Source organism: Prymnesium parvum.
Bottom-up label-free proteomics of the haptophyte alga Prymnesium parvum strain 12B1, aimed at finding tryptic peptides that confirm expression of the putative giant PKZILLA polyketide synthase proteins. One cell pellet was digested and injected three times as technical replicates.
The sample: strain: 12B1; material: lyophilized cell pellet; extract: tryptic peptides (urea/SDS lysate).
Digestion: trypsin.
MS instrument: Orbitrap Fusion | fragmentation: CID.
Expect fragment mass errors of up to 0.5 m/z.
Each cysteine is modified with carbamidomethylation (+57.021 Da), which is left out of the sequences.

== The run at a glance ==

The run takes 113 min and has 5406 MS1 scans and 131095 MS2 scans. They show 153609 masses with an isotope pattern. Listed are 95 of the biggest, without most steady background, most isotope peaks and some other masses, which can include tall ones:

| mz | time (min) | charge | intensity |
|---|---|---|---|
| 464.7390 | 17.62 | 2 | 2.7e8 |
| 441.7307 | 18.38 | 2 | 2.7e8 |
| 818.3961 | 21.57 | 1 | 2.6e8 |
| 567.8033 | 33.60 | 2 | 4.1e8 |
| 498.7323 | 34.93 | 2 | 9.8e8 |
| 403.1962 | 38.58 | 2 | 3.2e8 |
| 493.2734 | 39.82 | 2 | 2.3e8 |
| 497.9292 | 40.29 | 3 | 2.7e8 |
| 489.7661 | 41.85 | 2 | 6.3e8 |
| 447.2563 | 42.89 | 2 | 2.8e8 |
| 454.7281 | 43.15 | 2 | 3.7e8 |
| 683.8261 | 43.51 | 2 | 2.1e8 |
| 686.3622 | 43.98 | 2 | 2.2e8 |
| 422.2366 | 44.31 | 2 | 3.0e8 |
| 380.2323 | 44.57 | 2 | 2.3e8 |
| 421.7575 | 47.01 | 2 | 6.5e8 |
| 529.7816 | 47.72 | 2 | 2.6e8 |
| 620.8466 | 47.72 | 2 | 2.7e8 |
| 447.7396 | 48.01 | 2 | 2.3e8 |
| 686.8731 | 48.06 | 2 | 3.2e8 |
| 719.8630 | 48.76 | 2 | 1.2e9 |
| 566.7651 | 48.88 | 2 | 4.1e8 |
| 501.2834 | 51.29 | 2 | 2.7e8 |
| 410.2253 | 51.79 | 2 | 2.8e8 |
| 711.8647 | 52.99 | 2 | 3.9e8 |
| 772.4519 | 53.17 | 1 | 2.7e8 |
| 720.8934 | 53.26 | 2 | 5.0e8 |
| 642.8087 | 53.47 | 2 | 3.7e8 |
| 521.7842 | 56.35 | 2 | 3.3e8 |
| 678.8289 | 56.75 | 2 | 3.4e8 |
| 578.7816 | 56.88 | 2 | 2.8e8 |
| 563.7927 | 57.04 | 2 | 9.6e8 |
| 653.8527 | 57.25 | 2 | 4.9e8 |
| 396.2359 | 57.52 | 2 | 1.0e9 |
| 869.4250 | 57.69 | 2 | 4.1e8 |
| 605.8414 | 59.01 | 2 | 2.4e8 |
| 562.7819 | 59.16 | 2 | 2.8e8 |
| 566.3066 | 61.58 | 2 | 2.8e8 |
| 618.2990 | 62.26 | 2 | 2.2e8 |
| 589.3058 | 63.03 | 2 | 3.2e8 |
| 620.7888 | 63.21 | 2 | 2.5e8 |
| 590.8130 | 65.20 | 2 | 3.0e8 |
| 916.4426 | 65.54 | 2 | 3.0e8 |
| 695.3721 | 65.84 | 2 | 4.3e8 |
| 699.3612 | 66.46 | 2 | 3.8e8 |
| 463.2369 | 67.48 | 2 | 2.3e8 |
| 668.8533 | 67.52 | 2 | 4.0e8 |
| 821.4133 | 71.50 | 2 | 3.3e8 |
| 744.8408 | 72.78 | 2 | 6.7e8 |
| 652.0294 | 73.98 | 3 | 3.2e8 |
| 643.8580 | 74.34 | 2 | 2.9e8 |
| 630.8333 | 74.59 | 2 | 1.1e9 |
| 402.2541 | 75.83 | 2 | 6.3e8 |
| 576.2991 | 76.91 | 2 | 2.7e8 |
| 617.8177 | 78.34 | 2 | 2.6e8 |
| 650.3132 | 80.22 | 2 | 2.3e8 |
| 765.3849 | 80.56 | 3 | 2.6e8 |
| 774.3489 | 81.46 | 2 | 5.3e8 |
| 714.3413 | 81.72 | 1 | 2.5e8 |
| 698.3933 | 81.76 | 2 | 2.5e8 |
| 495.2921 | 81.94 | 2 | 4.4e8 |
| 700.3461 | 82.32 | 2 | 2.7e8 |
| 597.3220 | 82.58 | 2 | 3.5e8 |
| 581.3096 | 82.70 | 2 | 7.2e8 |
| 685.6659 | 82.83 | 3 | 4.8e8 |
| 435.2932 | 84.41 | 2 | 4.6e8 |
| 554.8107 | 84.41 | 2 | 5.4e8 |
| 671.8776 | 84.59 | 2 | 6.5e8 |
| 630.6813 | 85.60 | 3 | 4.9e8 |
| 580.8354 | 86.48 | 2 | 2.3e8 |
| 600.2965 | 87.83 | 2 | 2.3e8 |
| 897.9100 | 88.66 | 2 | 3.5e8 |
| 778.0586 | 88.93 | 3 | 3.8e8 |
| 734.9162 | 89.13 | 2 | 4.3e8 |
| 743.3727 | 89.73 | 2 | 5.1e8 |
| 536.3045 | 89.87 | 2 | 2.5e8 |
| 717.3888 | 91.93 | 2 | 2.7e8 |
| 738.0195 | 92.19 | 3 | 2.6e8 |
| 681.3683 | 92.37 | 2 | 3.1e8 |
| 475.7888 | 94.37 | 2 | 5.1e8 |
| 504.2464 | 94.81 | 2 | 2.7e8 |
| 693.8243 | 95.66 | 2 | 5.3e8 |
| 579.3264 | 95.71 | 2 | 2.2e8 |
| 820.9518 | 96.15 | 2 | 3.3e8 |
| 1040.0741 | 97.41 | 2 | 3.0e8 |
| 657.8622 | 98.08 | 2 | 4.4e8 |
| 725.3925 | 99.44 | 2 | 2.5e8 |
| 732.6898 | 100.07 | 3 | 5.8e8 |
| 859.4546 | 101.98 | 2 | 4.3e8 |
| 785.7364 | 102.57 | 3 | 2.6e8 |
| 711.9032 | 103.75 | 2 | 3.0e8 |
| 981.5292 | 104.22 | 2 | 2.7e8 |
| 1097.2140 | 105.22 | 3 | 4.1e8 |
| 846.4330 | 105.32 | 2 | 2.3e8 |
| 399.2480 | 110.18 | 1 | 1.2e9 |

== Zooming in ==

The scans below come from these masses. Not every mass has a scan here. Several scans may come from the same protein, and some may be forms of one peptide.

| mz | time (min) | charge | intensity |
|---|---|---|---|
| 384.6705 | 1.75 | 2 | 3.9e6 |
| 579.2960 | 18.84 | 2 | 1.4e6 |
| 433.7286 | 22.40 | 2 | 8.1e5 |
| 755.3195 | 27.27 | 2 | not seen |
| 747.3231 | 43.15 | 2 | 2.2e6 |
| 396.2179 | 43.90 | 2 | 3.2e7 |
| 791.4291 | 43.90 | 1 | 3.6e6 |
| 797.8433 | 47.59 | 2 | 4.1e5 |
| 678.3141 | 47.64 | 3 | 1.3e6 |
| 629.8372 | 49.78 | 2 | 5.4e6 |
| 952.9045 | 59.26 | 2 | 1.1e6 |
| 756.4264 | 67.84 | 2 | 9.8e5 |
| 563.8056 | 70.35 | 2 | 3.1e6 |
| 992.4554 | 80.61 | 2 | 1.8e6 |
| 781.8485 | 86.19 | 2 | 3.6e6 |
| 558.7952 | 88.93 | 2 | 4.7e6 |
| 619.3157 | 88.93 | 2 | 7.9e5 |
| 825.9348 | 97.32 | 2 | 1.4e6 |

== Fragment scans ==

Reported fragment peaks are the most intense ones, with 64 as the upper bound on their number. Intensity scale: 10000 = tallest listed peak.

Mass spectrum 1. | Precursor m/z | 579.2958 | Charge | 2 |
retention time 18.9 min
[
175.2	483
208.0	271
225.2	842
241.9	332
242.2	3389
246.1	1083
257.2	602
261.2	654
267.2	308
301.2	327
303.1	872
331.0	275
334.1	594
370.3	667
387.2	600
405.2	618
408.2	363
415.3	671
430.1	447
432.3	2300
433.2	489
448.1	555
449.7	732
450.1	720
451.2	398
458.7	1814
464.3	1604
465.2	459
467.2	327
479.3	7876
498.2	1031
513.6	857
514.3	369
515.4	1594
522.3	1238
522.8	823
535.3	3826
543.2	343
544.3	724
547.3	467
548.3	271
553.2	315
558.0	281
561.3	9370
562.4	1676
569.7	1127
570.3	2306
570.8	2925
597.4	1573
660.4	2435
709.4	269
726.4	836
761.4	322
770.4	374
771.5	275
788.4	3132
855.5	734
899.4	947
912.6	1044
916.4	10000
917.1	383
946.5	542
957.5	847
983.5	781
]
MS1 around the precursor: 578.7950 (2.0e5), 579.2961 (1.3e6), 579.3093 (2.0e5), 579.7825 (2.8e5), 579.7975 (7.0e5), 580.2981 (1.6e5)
Assignments: 175.2 (y1) | 303.1 (y2) | 432.3 (y3) | 561.3 (y4) | 660.4 (y5) | 788.4 (y6) | 916.4 (y7) | 458.7 (y7++) | 522.8 (y8++) | 242.2 (b2) | 370.3 (b3) | 498.2 (b4) | 597.4 (b5) | 726.4 (b6) | 855.5 (b7) | 983.5 (b8) | 415.3 (y3-NH3) | 543.2 (y4-H2O) | 544.3 (y4-NH3) | 770.4 (y6-H2O) | 899.4 (y7-NH3) | 225.2 (b2-NH3) | 709.4 (b6-NH3) | 570.3 (precursor-H2O++) | 433.2 (y3 isotope) | 562.4 (y4 isotope)
Shortlist:
1) LQQQVEEQR, probability 99%
Protein: EF-hand domain-containing protein (AB1Y20_009891, A0AB34K5J3)

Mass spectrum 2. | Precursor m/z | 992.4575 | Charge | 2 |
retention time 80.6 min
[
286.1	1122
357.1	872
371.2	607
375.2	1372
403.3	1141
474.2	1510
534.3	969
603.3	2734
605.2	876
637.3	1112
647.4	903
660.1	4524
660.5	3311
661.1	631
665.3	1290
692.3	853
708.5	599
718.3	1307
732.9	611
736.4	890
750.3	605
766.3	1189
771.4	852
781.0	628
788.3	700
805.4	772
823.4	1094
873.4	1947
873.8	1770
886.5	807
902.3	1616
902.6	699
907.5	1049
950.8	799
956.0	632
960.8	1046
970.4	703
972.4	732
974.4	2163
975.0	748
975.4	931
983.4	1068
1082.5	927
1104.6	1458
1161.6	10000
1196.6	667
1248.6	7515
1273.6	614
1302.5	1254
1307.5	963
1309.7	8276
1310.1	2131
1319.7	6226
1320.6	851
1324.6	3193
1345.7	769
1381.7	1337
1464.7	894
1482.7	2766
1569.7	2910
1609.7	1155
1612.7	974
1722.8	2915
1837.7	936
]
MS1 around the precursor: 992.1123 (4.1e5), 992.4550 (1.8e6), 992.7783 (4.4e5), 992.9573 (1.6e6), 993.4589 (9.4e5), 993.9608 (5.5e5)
Assignments: 375.2 (y3) | 603.3 (y5) | 788.3 (y7) | 902.6 (y8) | 1104.6 (y10) | 1161.6 (y11) | 1248.6 (y12) | 1319.7 (y13) | 1482.7 (y14) | 1569.7 (y15) | 907.5 (y17++) | 665.3 (b6) | 736.4 (b7) | 823.4 (b8) | 1082.5 (b11) | 1196.6 (b12) | 1324.6 (b13) | 1381.7 (b14) | 1609.7 (b16) | 1722.8 (b17) | 1837.7 (b18) | 771.4 (y7-NH3) | 972.4 (y9-NH3) | 1302.5 (y13-NH3) | 1464.7 (y14-H2O) | 732.9 (y14-H2O++) | 647.4 (b6-H2O) | 718.3 (b7-H2O) | 805.4 (b8-H2O) | 1307.5 (b13-NH3) | 474.2 (a5) | 637.3 (a6) | 708.5 (a7) | 660.1 (y13++ or y6) | 983.4 (precursor-H2O++) | 1320.6 (y13 isotope)
Shortlist:
1) VAMLSYASGDSNQGPMIDK, probability 99%
Protein: Probable acetate kinase (AB1Y20_007935, A0AB34IU47)

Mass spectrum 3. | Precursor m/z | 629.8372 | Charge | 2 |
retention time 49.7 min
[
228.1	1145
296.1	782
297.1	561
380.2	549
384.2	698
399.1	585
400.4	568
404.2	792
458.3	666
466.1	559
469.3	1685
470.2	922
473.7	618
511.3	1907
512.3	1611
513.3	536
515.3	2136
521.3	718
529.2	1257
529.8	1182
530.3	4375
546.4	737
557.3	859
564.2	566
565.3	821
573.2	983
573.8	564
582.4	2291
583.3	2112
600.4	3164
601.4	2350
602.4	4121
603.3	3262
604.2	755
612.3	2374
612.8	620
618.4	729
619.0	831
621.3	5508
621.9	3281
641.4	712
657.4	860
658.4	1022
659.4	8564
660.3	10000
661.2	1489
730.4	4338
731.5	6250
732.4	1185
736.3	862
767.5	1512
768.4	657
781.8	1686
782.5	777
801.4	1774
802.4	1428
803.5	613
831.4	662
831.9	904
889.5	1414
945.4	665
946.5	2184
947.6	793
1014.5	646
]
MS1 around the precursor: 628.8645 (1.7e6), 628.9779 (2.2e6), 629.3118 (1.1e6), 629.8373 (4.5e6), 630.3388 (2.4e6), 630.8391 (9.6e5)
Assignments: 404.2 (y4) | 602.4 (y6) | 659.4 (y7) | 730.4 (y8) | 801.4 (y9) | 945.4 (y11) | 529.8 (y12++) | 458.3 (b5) | 529.2 (b6) | 600.4 (b7) | 657.4 (b8) | 228.1 (y2-H2O) | 641.4 (y7-H2O) | 296.1 (b3-H2O) | 511.3 (b6-H2O) | 582.4 (b7-H2O) | 621.3 (precursor-H2O++)
Shortlist:
1) LSLGSAAGPTGTAR, probability 99%
Protein: ENTH domain-containing protein (AB1Y20_023036, A0AB34JD78)

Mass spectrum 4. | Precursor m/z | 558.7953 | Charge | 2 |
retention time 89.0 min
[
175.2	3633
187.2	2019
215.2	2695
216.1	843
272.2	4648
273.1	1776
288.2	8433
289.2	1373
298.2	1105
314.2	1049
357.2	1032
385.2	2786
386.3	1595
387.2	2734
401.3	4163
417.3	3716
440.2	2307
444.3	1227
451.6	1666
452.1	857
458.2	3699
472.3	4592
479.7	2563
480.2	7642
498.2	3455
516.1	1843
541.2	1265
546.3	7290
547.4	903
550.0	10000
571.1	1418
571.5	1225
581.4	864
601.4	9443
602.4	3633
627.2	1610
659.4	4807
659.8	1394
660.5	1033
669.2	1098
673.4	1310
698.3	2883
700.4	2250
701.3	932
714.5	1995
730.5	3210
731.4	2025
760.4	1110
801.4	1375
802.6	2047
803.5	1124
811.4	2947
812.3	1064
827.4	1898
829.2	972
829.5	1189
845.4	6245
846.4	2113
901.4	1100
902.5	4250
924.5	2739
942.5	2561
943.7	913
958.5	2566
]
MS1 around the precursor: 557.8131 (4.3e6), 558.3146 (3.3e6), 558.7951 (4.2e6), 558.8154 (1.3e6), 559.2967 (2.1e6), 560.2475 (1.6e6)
Assignments: 175.2 (y1) | 288.2 (y2) | 417.3 (y3) | 546.3 (y4) | 659.4 (y5) | 730.5 (y6) | 845.4 (y7) | 958.5 (y8) | 272.2 (b3) | 387.2 (b4) | 458.2 (b5) | 571.5 (b6) | 700.4 (b7) | 829.5 (b8) | 942.5 (b9) | 440.2 (b5-H2O) | 811.4 (b8-H2O) | 924.5 (b9-H2O) | 550.0 (precursor-H2O++) | 547.4 (y4 isotope) | 701.3 (b7 isotope) | 812.3 (b8-H2O isotope) | 846.4 (y7 isotope)
Shortlist:
1) SALDALEEIR, probability 99%
Protein: Uncharacterized protein (AB1Y20_014704, A0AB34IE83)

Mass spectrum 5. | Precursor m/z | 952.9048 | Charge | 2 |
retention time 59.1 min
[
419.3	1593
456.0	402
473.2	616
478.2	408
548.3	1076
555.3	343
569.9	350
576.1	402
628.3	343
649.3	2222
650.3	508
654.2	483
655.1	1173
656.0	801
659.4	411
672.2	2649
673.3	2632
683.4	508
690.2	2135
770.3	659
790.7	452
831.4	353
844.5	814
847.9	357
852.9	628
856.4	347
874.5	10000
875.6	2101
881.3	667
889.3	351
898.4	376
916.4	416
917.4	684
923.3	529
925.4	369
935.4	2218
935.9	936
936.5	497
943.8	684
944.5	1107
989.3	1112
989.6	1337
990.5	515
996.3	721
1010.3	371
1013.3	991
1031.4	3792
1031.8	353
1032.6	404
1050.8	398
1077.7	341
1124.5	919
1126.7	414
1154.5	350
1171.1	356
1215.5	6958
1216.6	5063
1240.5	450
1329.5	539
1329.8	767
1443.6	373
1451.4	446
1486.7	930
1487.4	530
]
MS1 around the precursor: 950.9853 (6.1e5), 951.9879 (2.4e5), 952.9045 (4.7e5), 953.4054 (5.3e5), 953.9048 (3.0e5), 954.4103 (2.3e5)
Assignments: 419.3 (y3) | 649.3 (y5) | 874.5 (y7) | 989.6 (y8) | 1215.5 (y10) | 1443.6 (y12) | 852.9 (y14++) | 576.1 (b5) | 690.2 (b6) | 916.4 (b8) | 1031.4 (b9) | 1486.7 (b13) | 856.4 (y7-H2O) | 672.2 (b6-H2O) | 770.3 (b7-NH3) | 898.4 (b8-H2O) | 1013.3 (b9-H2O) | 548.3 (y4 or a5) | 650.3 (y5 isotope) | 875.6 (y7 isotope) | 990.5 (y8 isotope) | 1216.6 (y10 isotope)
Shortlist:
1) EATCNNPEDPQTELMR, probability 99%
Protein: ENTH domain-containing protein (AB1Y20_023036, A0AB34JD78)

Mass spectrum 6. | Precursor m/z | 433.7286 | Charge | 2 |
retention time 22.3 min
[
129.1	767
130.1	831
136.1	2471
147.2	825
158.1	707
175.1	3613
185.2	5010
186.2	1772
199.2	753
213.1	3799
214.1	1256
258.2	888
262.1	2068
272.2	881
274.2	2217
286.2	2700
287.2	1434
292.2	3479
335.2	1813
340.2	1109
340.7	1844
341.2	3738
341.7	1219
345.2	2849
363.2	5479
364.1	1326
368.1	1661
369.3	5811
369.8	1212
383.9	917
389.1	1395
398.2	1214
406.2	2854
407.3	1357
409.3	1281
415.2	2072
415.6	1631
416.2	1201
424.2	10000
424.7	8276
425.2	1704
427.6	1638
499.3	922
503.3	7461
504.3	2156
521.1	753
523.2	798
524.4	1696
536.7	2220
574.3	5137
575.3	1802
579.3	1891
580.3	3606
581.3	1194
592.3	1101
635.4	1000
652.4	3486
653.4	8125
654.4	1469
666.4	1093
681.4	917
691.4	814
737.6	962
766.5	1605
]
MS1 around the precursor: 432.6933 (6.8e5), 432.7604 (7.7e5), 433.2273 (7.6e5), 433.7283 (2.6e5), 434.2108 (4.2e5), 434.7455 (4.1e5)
Assignments: 175.1 (y1) | 274.2 (y2) | 345.2 (y3) | 503.3 (y5) | 574.3 (y6) | 369.3 (y7++) | 129.1 (b2) | 292.2 (b3) | 363.2 (b4) | 521.1 (b6) | 592.3 (b7) | 691.4 (b8) | 158.1 (y1-NH3) | 415.2 (y4-NH3) | 424.2 (precursor-H2O++) | 136.1 (imm. Y) | 364.1 (b4 isotope) | 504.3 (y5 isotope) | 575.3 (y6 isotope)
Shortlist:
1) AGYAASAVR at M+1, probability 99%
Protein: Probable acetate kinase (AB1Y20_007935, A0AB34IU47)

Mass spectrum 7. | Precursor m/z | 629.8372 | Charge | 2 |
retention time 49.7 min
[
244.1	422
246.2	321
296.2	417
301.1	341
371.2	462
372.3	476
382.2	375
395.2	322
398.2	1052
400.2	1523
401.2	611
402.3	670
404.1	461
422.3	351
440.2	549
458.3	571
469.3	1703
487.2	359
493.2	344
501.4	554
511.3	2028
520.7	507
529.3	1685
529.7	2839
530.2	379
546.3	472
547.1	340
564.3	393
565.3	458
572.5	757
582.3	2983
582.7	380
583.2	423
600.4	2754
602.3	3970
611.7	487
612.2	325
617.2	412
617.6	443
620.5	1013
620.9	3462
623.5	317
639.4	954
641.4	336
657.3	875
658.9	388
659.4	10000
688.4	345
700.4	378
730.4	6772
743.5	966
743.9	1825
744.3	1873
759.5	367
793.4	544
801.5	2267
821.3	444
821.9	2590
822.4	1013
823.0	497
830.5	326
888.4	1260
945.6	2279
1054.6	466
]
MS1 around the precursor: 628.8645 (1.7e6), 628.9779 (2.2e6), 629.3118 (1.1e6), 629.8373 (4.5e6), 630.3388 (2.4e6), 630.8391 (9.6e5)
The same precursor as scan 3 and at about the same time. Shared peaks include scan 3's b7, b8, y6, y7, y8, y9, y11 and y12++.
Assignments: 246.2 (y2) | 602.3 (y6) | 659.4 (y7) | 730.4 (y8) | 801.5 (y9) | 888.4 (y10) | 945.6 (y11) | 529.7 (y12++) | 371.2 (b4) | 458.3 (b5) | 529.3 (b6) | 600.4 (b7) | 657.3 (b8) | 487.2 (y5-H2O) | 641.4 (y7-H2O) | 296.2 (b3-H2O) | 440.2 (b5-H2O) | 511.3 (b6-H2O) | 582.3 (b7-H2O) | 639.4 (b8-H2O) | 501.4 (a6) | 620.9 (precursor-H2O++)
Shortlist:
1) LSLGSAAGPTGTAR, probability 99%
Protein: ENTH domain-containing protein (AB1Y20_023036, A0AB34JD78)

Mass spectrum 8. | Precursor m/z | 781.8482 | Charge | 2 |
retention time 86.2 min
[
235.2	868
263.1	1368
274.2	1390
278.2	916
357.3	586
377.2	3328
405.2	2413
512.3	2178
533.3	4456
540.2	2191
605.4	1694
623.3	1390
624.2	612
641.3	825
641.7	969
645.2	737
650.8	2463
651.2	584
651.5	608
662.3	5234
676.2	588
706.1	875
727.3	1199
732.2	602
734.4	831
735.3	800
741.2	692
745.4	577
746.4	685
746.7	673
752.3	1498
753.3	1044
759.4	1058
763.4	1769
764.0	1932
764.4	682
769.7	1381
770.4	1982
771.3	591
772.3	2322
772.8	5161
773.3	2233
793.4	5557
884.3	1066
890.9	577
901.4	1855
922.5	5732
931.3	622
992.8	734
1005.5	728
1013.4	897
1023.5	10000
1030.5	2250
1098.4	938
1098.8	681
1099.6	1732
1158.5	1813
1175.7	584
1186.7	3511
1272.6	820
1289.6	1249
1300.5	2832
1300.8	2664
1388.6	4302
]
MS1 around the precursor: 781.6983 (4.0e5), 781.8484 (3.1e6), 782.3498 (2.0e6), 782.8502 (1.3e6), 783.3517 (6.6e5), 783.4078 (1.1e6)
Assignments: 274.2 (y2) | 405.2 (y3) | 533.3 (y4) | 662.3 (y5) | 793.4 (y6) | 922.5 (y7) | 1023.5 (y8) | 1186.7 (y9) | 1300.5 (y10) | 650.8 (y10++) | 732.2 (y11++) | 263.1 (b2) | 377.2 (b3) | 540.2 (b4) | 641.3 (b5) | 770.4 (b6) | 901.4 (b7) | 1030.5 (b8) | 1158.5 (b9) | 1289.6 (b10) | 1388.6 (b11) | 1005.5 (y8-H2O) | 623.3 (b5-H2O) | 752.3 (b6-H2O) | 884.3 (b7-NH3) | 1013.4 (b8-NH3) | 1272.6 (b10-NH3) | 235.2 (a2) | 512.3 (a4 or y8++) | 772.8 (precursor-H2O++) | 771.3 (b6 isotope)
Shortlist:
1) VYNYTEMEQMVR, probability 99%
Protein: ENTH domain-containing protein (AB1Y20_023036, A0AB34JD78)

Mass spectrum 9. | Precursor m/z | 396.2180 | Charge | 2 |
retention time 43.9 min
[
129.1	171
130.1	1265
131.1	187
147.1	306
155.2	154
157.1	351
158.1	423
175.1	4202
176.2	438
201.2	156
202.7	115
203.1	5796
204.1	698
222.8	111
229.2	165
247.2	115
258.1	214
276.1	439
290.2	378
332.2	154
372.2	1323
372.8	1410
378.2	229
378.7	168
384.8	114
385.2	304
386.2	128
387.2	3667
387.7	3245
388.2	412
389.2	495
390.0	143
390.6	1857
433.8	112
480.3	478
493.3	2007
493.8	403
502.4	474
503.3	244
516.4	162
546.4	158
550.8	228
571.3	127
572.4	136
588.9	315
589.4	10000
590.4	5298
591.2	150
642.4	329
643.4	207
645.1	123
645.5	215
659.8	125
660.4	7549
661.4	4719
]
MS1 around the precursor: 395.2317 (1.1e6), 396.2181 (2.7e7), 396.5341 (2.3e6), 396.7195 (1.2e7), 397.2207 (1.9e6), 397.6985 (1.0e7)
Assignments: 147.1 (y1) | 589.4 (y5) | 660.4 (y6) | 203.1 (b2) | 645.5 (b6) | 130.1 (y1-NH3) | 258.1 (y2-H2O) | 642.4 (y6-H2O) | 175.1 (a2) | 389.2 (a4) | 387.2 (precursor-H2O++)
Shortlist:
1) MATIVEK, probability 70%
2) MATVIEK, probability 10%
The order of two neighbouring residues is in doubt.
Protein: OBG-type G domain-containing protein (AB1Y20_023004, A0AB34JCU6), if the peptide is right

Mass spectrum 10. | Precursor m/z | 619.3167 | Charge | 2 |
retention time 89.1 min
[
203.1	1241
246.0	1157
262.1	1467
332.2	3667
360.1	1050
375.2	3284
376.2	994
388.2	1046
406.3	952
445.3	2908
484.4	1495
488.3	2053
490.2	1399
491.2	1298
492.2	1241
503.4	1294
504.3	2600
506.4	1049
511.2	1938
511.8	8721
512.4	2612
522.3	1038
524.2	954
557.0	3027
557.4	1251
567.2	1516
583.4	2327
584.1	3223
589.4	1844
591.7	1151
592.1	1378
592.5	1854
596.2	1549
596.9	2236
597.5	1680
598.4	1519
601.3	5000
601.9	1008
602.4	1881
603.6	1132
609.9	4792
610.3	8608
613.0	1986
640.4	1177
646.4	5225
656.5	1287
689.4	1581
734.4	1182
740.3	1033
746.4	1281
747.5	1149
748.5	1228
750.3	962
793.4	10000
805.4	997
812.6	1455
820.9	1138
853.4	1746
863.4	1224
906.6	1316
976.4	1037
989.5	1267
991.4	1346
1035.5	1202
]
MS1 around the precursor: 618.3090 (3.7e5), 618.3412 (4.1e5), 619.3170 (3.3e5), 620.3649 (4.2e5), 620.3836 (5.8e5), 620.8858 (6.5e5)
Assignments: 262.1 (y2) | 375.2 (y3) | 488.3 (y4) | 589.4 (y5) | 646.4 (y6) | 793.4 (y7) | 906.6 (y8) | 1035.5 (y9) | 203.1 (b2) | 332.2 (b3) | 750.3 (b7) | 863.4 (b8) | 610.3 (precursor-H2O++) | 376.2 (y3 isotope)
Shortlist:
1) SDEIFGTIIDK, probability 99%
Protein: Probable acetate kinase (AB1Y20_007935, A0AB34IU47)

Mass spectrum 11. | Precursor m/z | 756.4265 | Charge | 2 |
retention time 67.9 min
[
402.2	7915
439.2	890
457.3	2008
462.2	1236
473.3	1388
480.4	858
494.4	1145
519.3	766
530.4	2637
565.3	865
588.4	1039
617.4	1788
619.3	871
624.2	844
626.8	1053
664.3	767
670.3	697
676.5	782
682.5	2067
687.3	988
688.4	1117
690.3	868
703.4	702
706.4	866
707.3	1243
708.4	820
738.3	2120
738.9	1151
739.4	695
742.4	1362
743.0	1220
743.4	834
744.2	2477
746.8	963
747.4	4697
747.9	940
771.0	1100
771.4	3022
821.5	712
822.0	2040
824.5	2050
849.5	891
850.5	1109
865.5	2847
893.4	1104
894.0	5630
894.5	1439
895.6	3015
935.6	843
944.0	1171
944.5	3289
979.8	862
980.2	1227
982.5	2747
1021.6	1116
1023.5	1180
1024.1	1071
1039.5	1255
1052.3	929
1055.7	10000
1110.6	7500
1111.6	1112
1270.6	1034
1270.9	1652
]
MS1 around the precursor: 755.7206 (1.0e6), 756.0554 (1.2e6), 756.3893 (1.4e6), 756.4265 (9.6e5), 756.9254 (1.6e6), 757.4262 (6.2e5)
Assignments: 588.4 (y6) | 687.3 (y7) | 1055.7 (y11) | 1270.9 (y13) | 457.3 (b4) | 1023.5 (b10) | 670.3 (y7-NH3) | 519.3 (y11-H2O++) | 439.2 (b4-H2O) | 747.4 (precursor-H2O++)
Shortlist:
1) LQNTPGTLVVTAAAR, probability 90%
Protein: Probable acetate kinase (AB1Y20_007935, A0AB34IU47)

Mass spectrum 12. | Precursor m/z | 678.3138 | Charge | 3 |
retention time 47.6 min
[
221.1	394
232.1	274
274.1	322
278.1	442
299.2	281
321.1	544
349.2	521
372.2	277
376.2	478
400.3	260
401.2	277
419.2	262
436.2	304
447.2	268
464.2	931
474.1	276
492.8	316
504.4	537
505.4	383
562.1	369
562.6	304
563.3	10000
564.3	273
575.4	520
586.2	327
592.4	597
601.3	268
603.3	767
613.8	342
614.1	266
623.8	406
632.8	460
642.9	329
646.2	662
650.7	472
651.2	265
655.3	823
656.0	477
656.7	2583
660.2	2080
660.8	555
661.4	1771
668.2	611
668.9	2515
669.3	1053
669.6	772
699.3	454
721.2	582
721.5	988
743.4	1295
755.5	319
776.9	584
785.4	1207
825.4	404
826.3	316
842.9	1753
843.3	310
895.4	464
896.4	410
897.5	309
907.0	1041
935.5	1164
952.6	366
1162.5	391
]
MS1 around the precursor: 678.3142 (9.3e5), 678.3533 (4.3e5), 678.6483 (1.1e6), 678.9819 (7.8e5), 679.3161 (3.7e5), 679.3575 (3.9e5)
Assignments: 274.1 (y2) | 743.4 (y7) | 492.8 (y9++) | 656.7 (y12++) | 721.5 (y13++) | 785.4 (y14++) | 842.9 (y15++) | 907.0 (y17++) | 935.5 (y18++) | 221.1 (b2) | 278.1 (b3) | 349.2 (b4) | 464.2 (b5) | 592.4 (b6) | 721.2 (b7) | 1162.5 (b11)
Shortlist:
1) YGGADQEPACIKPGEGEVR, probability 99%
Protein: Uncharacterized protein (AB1Y20_014704, A0AB34IE83)

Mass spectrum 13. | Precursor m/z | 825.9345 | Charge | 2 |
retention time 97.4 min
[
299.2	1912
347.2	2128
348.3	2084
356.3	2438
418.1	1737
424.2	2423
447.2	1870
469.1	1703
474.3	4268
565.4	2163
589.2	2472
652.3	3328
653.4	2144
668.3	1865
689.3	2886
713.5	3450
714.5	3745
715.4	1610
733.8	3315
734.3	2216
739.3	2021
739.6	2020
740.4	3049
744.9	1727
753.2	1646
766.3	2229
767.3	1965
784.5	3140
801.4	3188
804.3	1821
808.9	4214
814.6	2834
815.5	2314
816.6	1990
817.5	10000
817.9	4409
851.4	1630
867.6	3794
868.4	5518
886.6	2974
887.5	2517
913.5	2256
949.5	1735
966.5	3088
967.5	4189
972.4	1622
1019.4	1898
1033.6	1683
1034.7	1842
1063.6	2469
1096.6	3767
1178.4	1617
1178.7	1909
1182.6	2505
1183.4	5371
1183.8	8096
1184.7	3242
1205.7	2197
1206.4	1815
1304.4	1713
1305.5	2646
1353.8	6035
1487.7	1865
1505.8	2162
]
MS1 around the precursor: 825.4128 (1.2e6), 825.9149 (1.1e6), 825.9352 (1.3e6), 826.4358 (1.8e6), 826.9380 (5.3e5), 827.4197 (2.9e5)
Assignments: 347.2 (y3) | 418.1 (y4) | 565.4 (y5) | 652.3 (y6) | 739.3 (y7) | 867.6 (y8) | 966.5 (y9) | 1182.6 (y11) | 733.8 (y14++) | 299.2 (b3) | 356.3 (b4) | 469.1 (b5) | 784.5 (b8) | 949.5 (y9-NH3) | 668.3 (b7-NH3) | 766.3 (b8-H2O) | 1487.7 (b15-NH3)
Shortlist:
1) NALGLSEVQSSFASIK, probability 99%
Protein: Probable acetate kinase (AB1Y20_007935, A0AB34IU47)

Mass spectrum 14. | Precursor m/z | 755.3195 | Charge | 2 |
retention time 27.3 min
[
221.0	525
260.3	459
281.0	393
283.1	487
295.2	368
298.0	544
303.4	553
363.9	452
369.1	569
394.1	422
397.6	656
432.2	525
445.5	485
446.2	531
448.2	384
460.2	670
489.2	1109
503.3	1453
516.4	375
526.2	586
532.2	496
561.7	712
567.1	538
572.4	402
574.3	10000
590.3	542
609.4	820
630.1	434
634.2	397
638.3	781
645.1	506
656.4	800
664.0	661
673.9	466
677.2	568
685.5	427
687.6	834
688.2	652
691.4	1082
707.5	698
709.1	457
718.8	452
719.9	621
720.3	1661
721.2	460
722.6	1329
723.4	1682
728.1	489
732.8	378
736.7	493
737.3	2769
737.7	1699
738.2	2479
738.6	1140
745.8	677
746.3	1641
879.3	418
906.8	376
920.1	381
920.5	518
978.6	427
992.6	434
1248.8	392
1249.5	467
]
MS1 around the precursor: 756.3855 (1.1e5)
Assignments: 432.2 (y4) | 489.2 (y5) | 720.3 (y7) | 920.5 (y9) | 691.4 (y13++) | 719.9 (y14++) | 590.3 (b6) | 677.2 (b7) | 746.3 (precursor-H2O++) | 721.2 (y7 isotope)
Shortlist:
1) AGGEM[Oxidation]QSICAGGAER, probability 90%
Protein: Probable acetate kinase (AB1Y20_007935, A0AB34IU47)

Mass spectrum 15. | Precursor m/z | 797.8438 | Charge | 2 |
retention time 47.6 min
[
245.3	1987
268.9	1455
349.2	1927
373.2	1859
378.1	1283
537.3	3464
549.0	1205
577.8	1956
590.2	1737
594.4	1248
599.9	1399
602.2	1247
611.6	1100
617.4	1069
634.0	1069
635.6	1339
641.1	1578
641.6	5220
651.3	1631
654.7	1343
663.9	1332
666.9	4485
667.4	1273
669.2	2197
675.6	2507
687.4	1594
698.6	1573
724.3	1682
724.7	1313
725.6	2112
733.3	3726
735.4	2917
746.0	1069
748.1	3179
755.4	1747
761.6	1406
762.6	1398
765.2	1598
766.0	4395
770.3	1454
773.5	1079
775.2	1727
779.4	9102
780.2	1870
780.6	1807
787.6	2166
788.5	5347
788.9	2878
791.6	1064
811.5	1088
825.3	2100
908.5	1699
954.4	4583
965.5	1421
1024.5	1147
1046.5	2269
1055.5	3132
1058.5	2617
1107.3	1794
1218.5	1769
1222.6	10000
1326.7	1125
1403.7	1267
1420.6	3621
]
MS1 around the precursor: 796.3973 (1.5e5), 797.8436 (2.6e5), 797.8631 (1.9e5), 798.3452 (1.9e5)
Against scan 8, the neutral mass is about 31.99 Da heavier. Recurring here: that scan's b6. Moved by the same mass: scan 8's b11 to 1420.6, y6 to 825.3, y7 to 954.4, y8 to 1055.5, y9 to 1218.5.
Assignments: 825.3 (y6) | 954.4 (y7) | 1055.5 (y8) | 1218.5 (y9) | 666.9 (y10++) | 748.1 (y11++) | 770.3 (b6) | 1046.5 (b8) | 1420.6 (b11) | 349.2 (a3) | 788.5 (precursor-H2O++)
Shortlist:
1) VYNYTEM[Oxidation]EQM[Oxidation]VR, probability 99%
Protein: ENTH domain-containing protein (AB1Y20_023036, A0AB34JD78)

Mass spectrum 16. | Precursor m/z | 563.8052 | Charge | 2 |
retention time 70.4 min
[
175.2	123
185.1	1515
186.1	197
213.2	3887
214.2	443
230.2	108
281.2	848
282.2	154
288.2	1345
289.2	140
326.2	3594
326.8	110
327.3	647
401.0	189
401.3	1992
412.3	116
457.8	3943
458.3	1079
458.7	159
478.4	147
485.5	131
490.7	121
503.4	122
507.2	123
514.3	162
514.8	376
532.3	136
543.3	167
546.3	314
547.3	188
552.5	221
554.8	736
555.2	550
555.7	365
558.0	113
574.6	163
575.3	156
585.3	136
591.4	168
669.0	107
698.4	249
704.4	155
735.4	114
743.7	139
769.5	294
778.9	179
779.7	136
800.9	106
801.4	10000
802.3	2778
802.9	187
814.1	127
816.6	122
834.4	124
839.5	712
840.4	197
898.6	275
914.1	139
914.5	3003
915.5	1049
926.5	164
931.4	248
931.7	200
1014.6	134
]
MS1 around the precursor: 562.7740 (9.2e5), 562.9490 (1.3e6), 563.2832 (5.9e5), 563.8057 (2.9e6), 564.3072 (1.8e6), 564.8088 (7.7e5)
Assignments: 288.2 (y2) | 801.4 (y7) | 401.3 (y7++) | 914.5 (y8) | 457.8 (y8++) | 213.2 (b2) | 326.2 (b3) | 552.5 (b5) | 839.5 (b8) | 185.1 (a2) | 554.8 (precursor-H2O++) | 802.3 (y7 isotope) | 840.4 (b8 isotope) | 915.5 (y8 isotope)
Shortlist:
1) IVLPEGDDLR, probability 99%
Protein: Probable acetate kinase (AB1Y20_007935, A0AB34IU47)

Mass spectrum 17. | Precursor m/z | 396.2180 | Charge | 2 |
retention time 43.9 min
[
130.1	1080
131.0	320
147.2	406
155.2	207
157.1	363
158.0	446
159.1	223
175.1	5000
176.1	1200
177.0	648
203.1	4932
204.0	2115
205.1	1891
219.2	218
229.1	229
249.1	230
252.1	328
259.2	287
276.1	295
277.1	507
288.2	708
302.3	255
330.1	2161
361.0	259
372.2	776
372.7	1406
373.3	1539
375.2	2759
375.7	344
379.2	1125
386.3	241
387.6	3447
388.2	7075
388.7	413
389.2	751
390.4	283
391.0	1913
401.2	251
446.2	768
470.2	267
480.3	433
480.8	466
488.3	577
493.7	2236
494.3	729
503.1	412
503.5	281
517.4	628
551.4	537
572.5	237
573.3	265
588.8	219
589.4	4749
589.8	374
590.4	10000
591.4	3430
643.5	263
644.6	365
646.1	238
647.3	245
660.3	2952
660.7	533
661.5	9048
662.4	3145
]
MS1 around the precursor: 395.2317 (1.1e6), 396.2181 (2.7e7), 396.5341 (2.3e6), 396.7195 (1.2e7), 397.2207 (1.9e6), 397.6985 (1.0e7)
Assignments: 147.2 (y1) | 375.2 (y3) | 589.4 (y5) | 660.3 (y6) | 203.1 (b2) | 130.1 (y1-NH3) | 175.1 (a2) | 387.6 (precursor-H2O++) | 388.2 (precursor-NH3++)
Shortlist:
1) MATIVEK, probability 99%
Protein: OBG-type G domain-containing protein (AB1Y20_023004, A0AB34JCU6)

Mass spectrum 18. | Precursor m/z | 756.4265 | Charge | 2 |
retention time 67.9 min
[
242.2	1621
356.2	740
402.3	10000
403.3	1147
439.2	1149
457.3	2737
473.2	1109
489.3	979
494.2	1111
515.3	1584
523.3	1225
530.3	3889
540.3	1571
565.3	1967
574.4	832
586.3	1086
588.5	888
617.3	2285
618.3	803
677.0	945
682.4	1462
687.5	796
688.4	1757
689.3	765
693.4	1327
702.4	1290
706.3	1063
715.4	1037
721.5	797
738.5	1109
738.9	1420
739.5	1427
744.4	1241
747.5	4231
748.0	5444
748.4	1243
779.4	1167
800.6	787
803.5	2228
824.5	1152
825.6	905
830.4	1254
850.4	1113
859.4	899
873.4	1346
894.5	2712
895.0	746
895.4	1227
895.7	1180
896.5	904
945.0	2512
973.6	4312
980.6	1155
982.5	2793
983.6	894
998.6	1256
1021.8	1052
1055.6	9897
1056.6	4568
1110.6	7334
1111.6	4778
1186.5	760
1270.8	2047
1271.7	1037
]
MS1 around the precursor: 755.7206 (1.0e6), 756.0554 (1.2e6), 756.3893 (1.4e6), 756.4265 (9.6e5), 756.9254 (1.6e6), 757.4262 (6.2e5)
Same precursor as scan 11 and at about the same time. Recurring here: scan 11's b4, y6, y7, y11 and y13.
Assignments: 489.3 (y5) | 588.5 (y6) | 687.5 (y7) | 800.6 (y8) | 1055.6 (y11) | 1270.8 (y13) | 242.2 (b2) | 356.2 (b3) | 457.3 (b4) | 439.2 (b4-H2O) | 747.5 (precursor-H2O++) | 1056.6 (y11 isotope) | 1271.7 (y13 isotope)
Shortlist:
1) LQNTPGTLVVTAAAR, probability 98%
Protein: Probable acetate kinase (AB1Y20_007935, A0AB34IU47)

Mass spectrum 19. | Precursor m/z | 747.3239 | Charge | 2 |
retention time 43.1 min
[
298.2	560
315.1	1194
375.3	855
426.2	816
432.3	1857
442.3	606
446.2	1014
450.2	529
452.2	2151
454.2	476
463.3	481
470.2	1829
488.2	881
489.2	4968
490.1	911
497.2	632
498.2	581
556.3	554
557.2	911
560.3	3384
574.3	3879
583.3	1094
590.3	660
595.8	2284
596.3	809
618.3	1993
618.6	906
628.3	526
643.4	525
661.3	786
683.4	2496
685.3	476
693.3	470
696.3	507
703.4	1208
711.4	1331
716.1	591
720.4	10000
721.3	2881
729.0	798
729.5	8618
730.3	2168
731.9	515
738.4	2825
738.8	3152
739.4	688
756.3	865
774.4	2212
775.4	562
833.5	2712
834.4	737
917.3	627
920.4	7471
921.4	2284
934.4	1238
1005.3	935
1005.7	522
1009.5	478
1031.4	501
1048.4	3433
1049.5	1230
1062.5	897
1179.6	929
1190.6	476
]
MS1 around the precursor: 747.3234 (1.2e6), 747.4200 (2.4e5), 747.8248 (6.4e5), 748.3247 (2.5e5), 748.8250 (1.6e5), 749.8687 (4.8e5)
Relative to scan 14, the neutral mass is about 15.99 Da lighter. Shared peaks include that scan's y4, y5, y7 and y9. Moved by the same mass, divided by the ion's charge: that scan's b6 to 574.3, b7 to 661.3, y13++ to 683.4.
Assignments: 375.3 (y3) | 432.3 (y4) | 489.2 (y5) | 560.3 (y6) | 720.4 (y7) | 833.5 (y8) | 920.4 (y9) | 1048.4 (y10) | 1179.6 (y11) | 590.3 (y11++) | 683.4 (y13++) | 315.1 (b4) | 446.2 (b5) | 574.3 (b6) | 661.3 (b7) | 774.4 (b8) | 934.4 (b9) | 1005.3 (b10) | 1062.5 (b11) | 1190.6 (b13) | 1031.4 (y10-NH3) | 556.3 (b6-H2O) | 557.2 (b6-NH3) | 643.4 (b7-H2O) | 756.3 (b8-H2O) | 917.3 (b9-NH3) | 738.4 (precursor-H2O++) | 490.1 (y5 isotope) | 721.3 (y7 isotope) | 775.4 (b8 isotope) | 834.4 (y8 isotope) | 921.4 (y9 isotope) | 1049.5 (y10 isotope)
Shortlist:
1) AGGEMQSICAGGAER, probability 99%
Protein: Probable acetate kinase (AB1Y20_007935, A0AB34IU47)

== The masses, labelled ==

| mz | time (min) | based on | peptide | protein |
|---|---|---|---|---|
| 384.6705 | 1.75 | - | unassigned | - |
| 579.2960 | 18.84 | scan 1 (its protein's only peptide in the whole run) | LQQQVEEQR | EF-hand domain-containing protein (A0AB34K5J3) (rests on one peptide) |
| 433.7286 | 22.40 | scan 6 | AGYAASAVR at M+1 | Probable acetate kinase (A0AB34IU47) |
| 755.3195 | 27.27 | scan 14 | AGGEM[Oxidation]QSICAGGAER | Probable acetate kinase (A0AB34IU47) |
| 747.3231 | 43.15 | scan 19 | AGGEMQSICAGGAER | Probable acetate kinase (A0AB34IU47) |
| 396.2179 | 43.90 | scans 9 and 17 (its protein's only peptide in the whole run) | MATIVEK | OBG-type G domain-containing protein (A0AB34JCU6) (rests on one peptide) |
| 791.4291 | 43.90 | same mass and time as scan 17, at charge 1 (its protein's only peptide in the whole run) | MATIVEK | OBG-type G domain-containing protein (A0AB34JCU6) (rests on one peptide) |
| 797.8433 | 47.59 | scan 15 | VYNYTEM[Oxidation]EQM[Oxidation]VR | ENTH domain-containing protein (A0AB34JD78) |
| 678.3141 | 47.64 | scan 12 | YGGADQEPACIKPGEGEVR | Uncharacterized protein (A0AB34IE83) |
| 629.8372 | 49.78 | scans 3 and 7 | LSLGSAAGPTGTAR | ENTH domain-containing protein (A0AB34JD78) |
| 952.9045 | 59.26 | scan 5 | EATCNNPEDPQTELMR | ENTH domain-containing protein (A0AB34JD78) |
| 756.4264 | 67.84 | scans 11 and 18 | LQNTPGTLVVTAAAR | Probable acetate kinase (A0AB34IU47) |
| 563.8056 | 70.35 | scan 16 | IVLPEGDDLR | Probable acetate kinase (A0AB34IU47) |
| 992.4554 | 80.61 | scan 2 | VAMLSYASGDSNQGPMIDK | Probable acetate kinase (A0AB34IU47) |
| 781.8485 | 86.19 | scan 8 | VYNYTEMEQMVR | ENTH domain-containing protein (A0AB34JD78) |
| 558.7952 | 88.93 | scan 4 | SALDALEEIR | Uncharacterized protein (A0AB34IE83) |
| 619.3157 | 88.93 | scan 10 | SDEIFGTIIDK | Probable acetate kinase (A0AB34IU47) |
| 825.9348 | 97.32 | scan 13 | NALGLSEVQSSFASIK | Probable acetate kinase (A0AB34IU47) |

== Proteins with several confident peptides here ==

- Scans 2, 6, 10, 11, 13, 14, 16, 18 and 19: 7 peptides of Probable acetate kinase (AB1Y20_007935, A0AB34IU47). These scans cover residues 68-82, 405-420, 558-568, 636-644, 731-745, 873-882 and 1060-1078 of its 1197 residues.
- Scans 3, 5, 7, 8 and 15: 3 peptides of ENTH domain-containing protein (AB1Y20_023036, A0AB34JD78). These scans cover residues 29-56 and 250-263 of its 721 residues.
- Scans 4 and 12: 2 peptides of Uncharacterized protein (AB1Y20_014704, A0AB34IE83). These scans cover residues 291-300 and 304-322 of its 536 residues.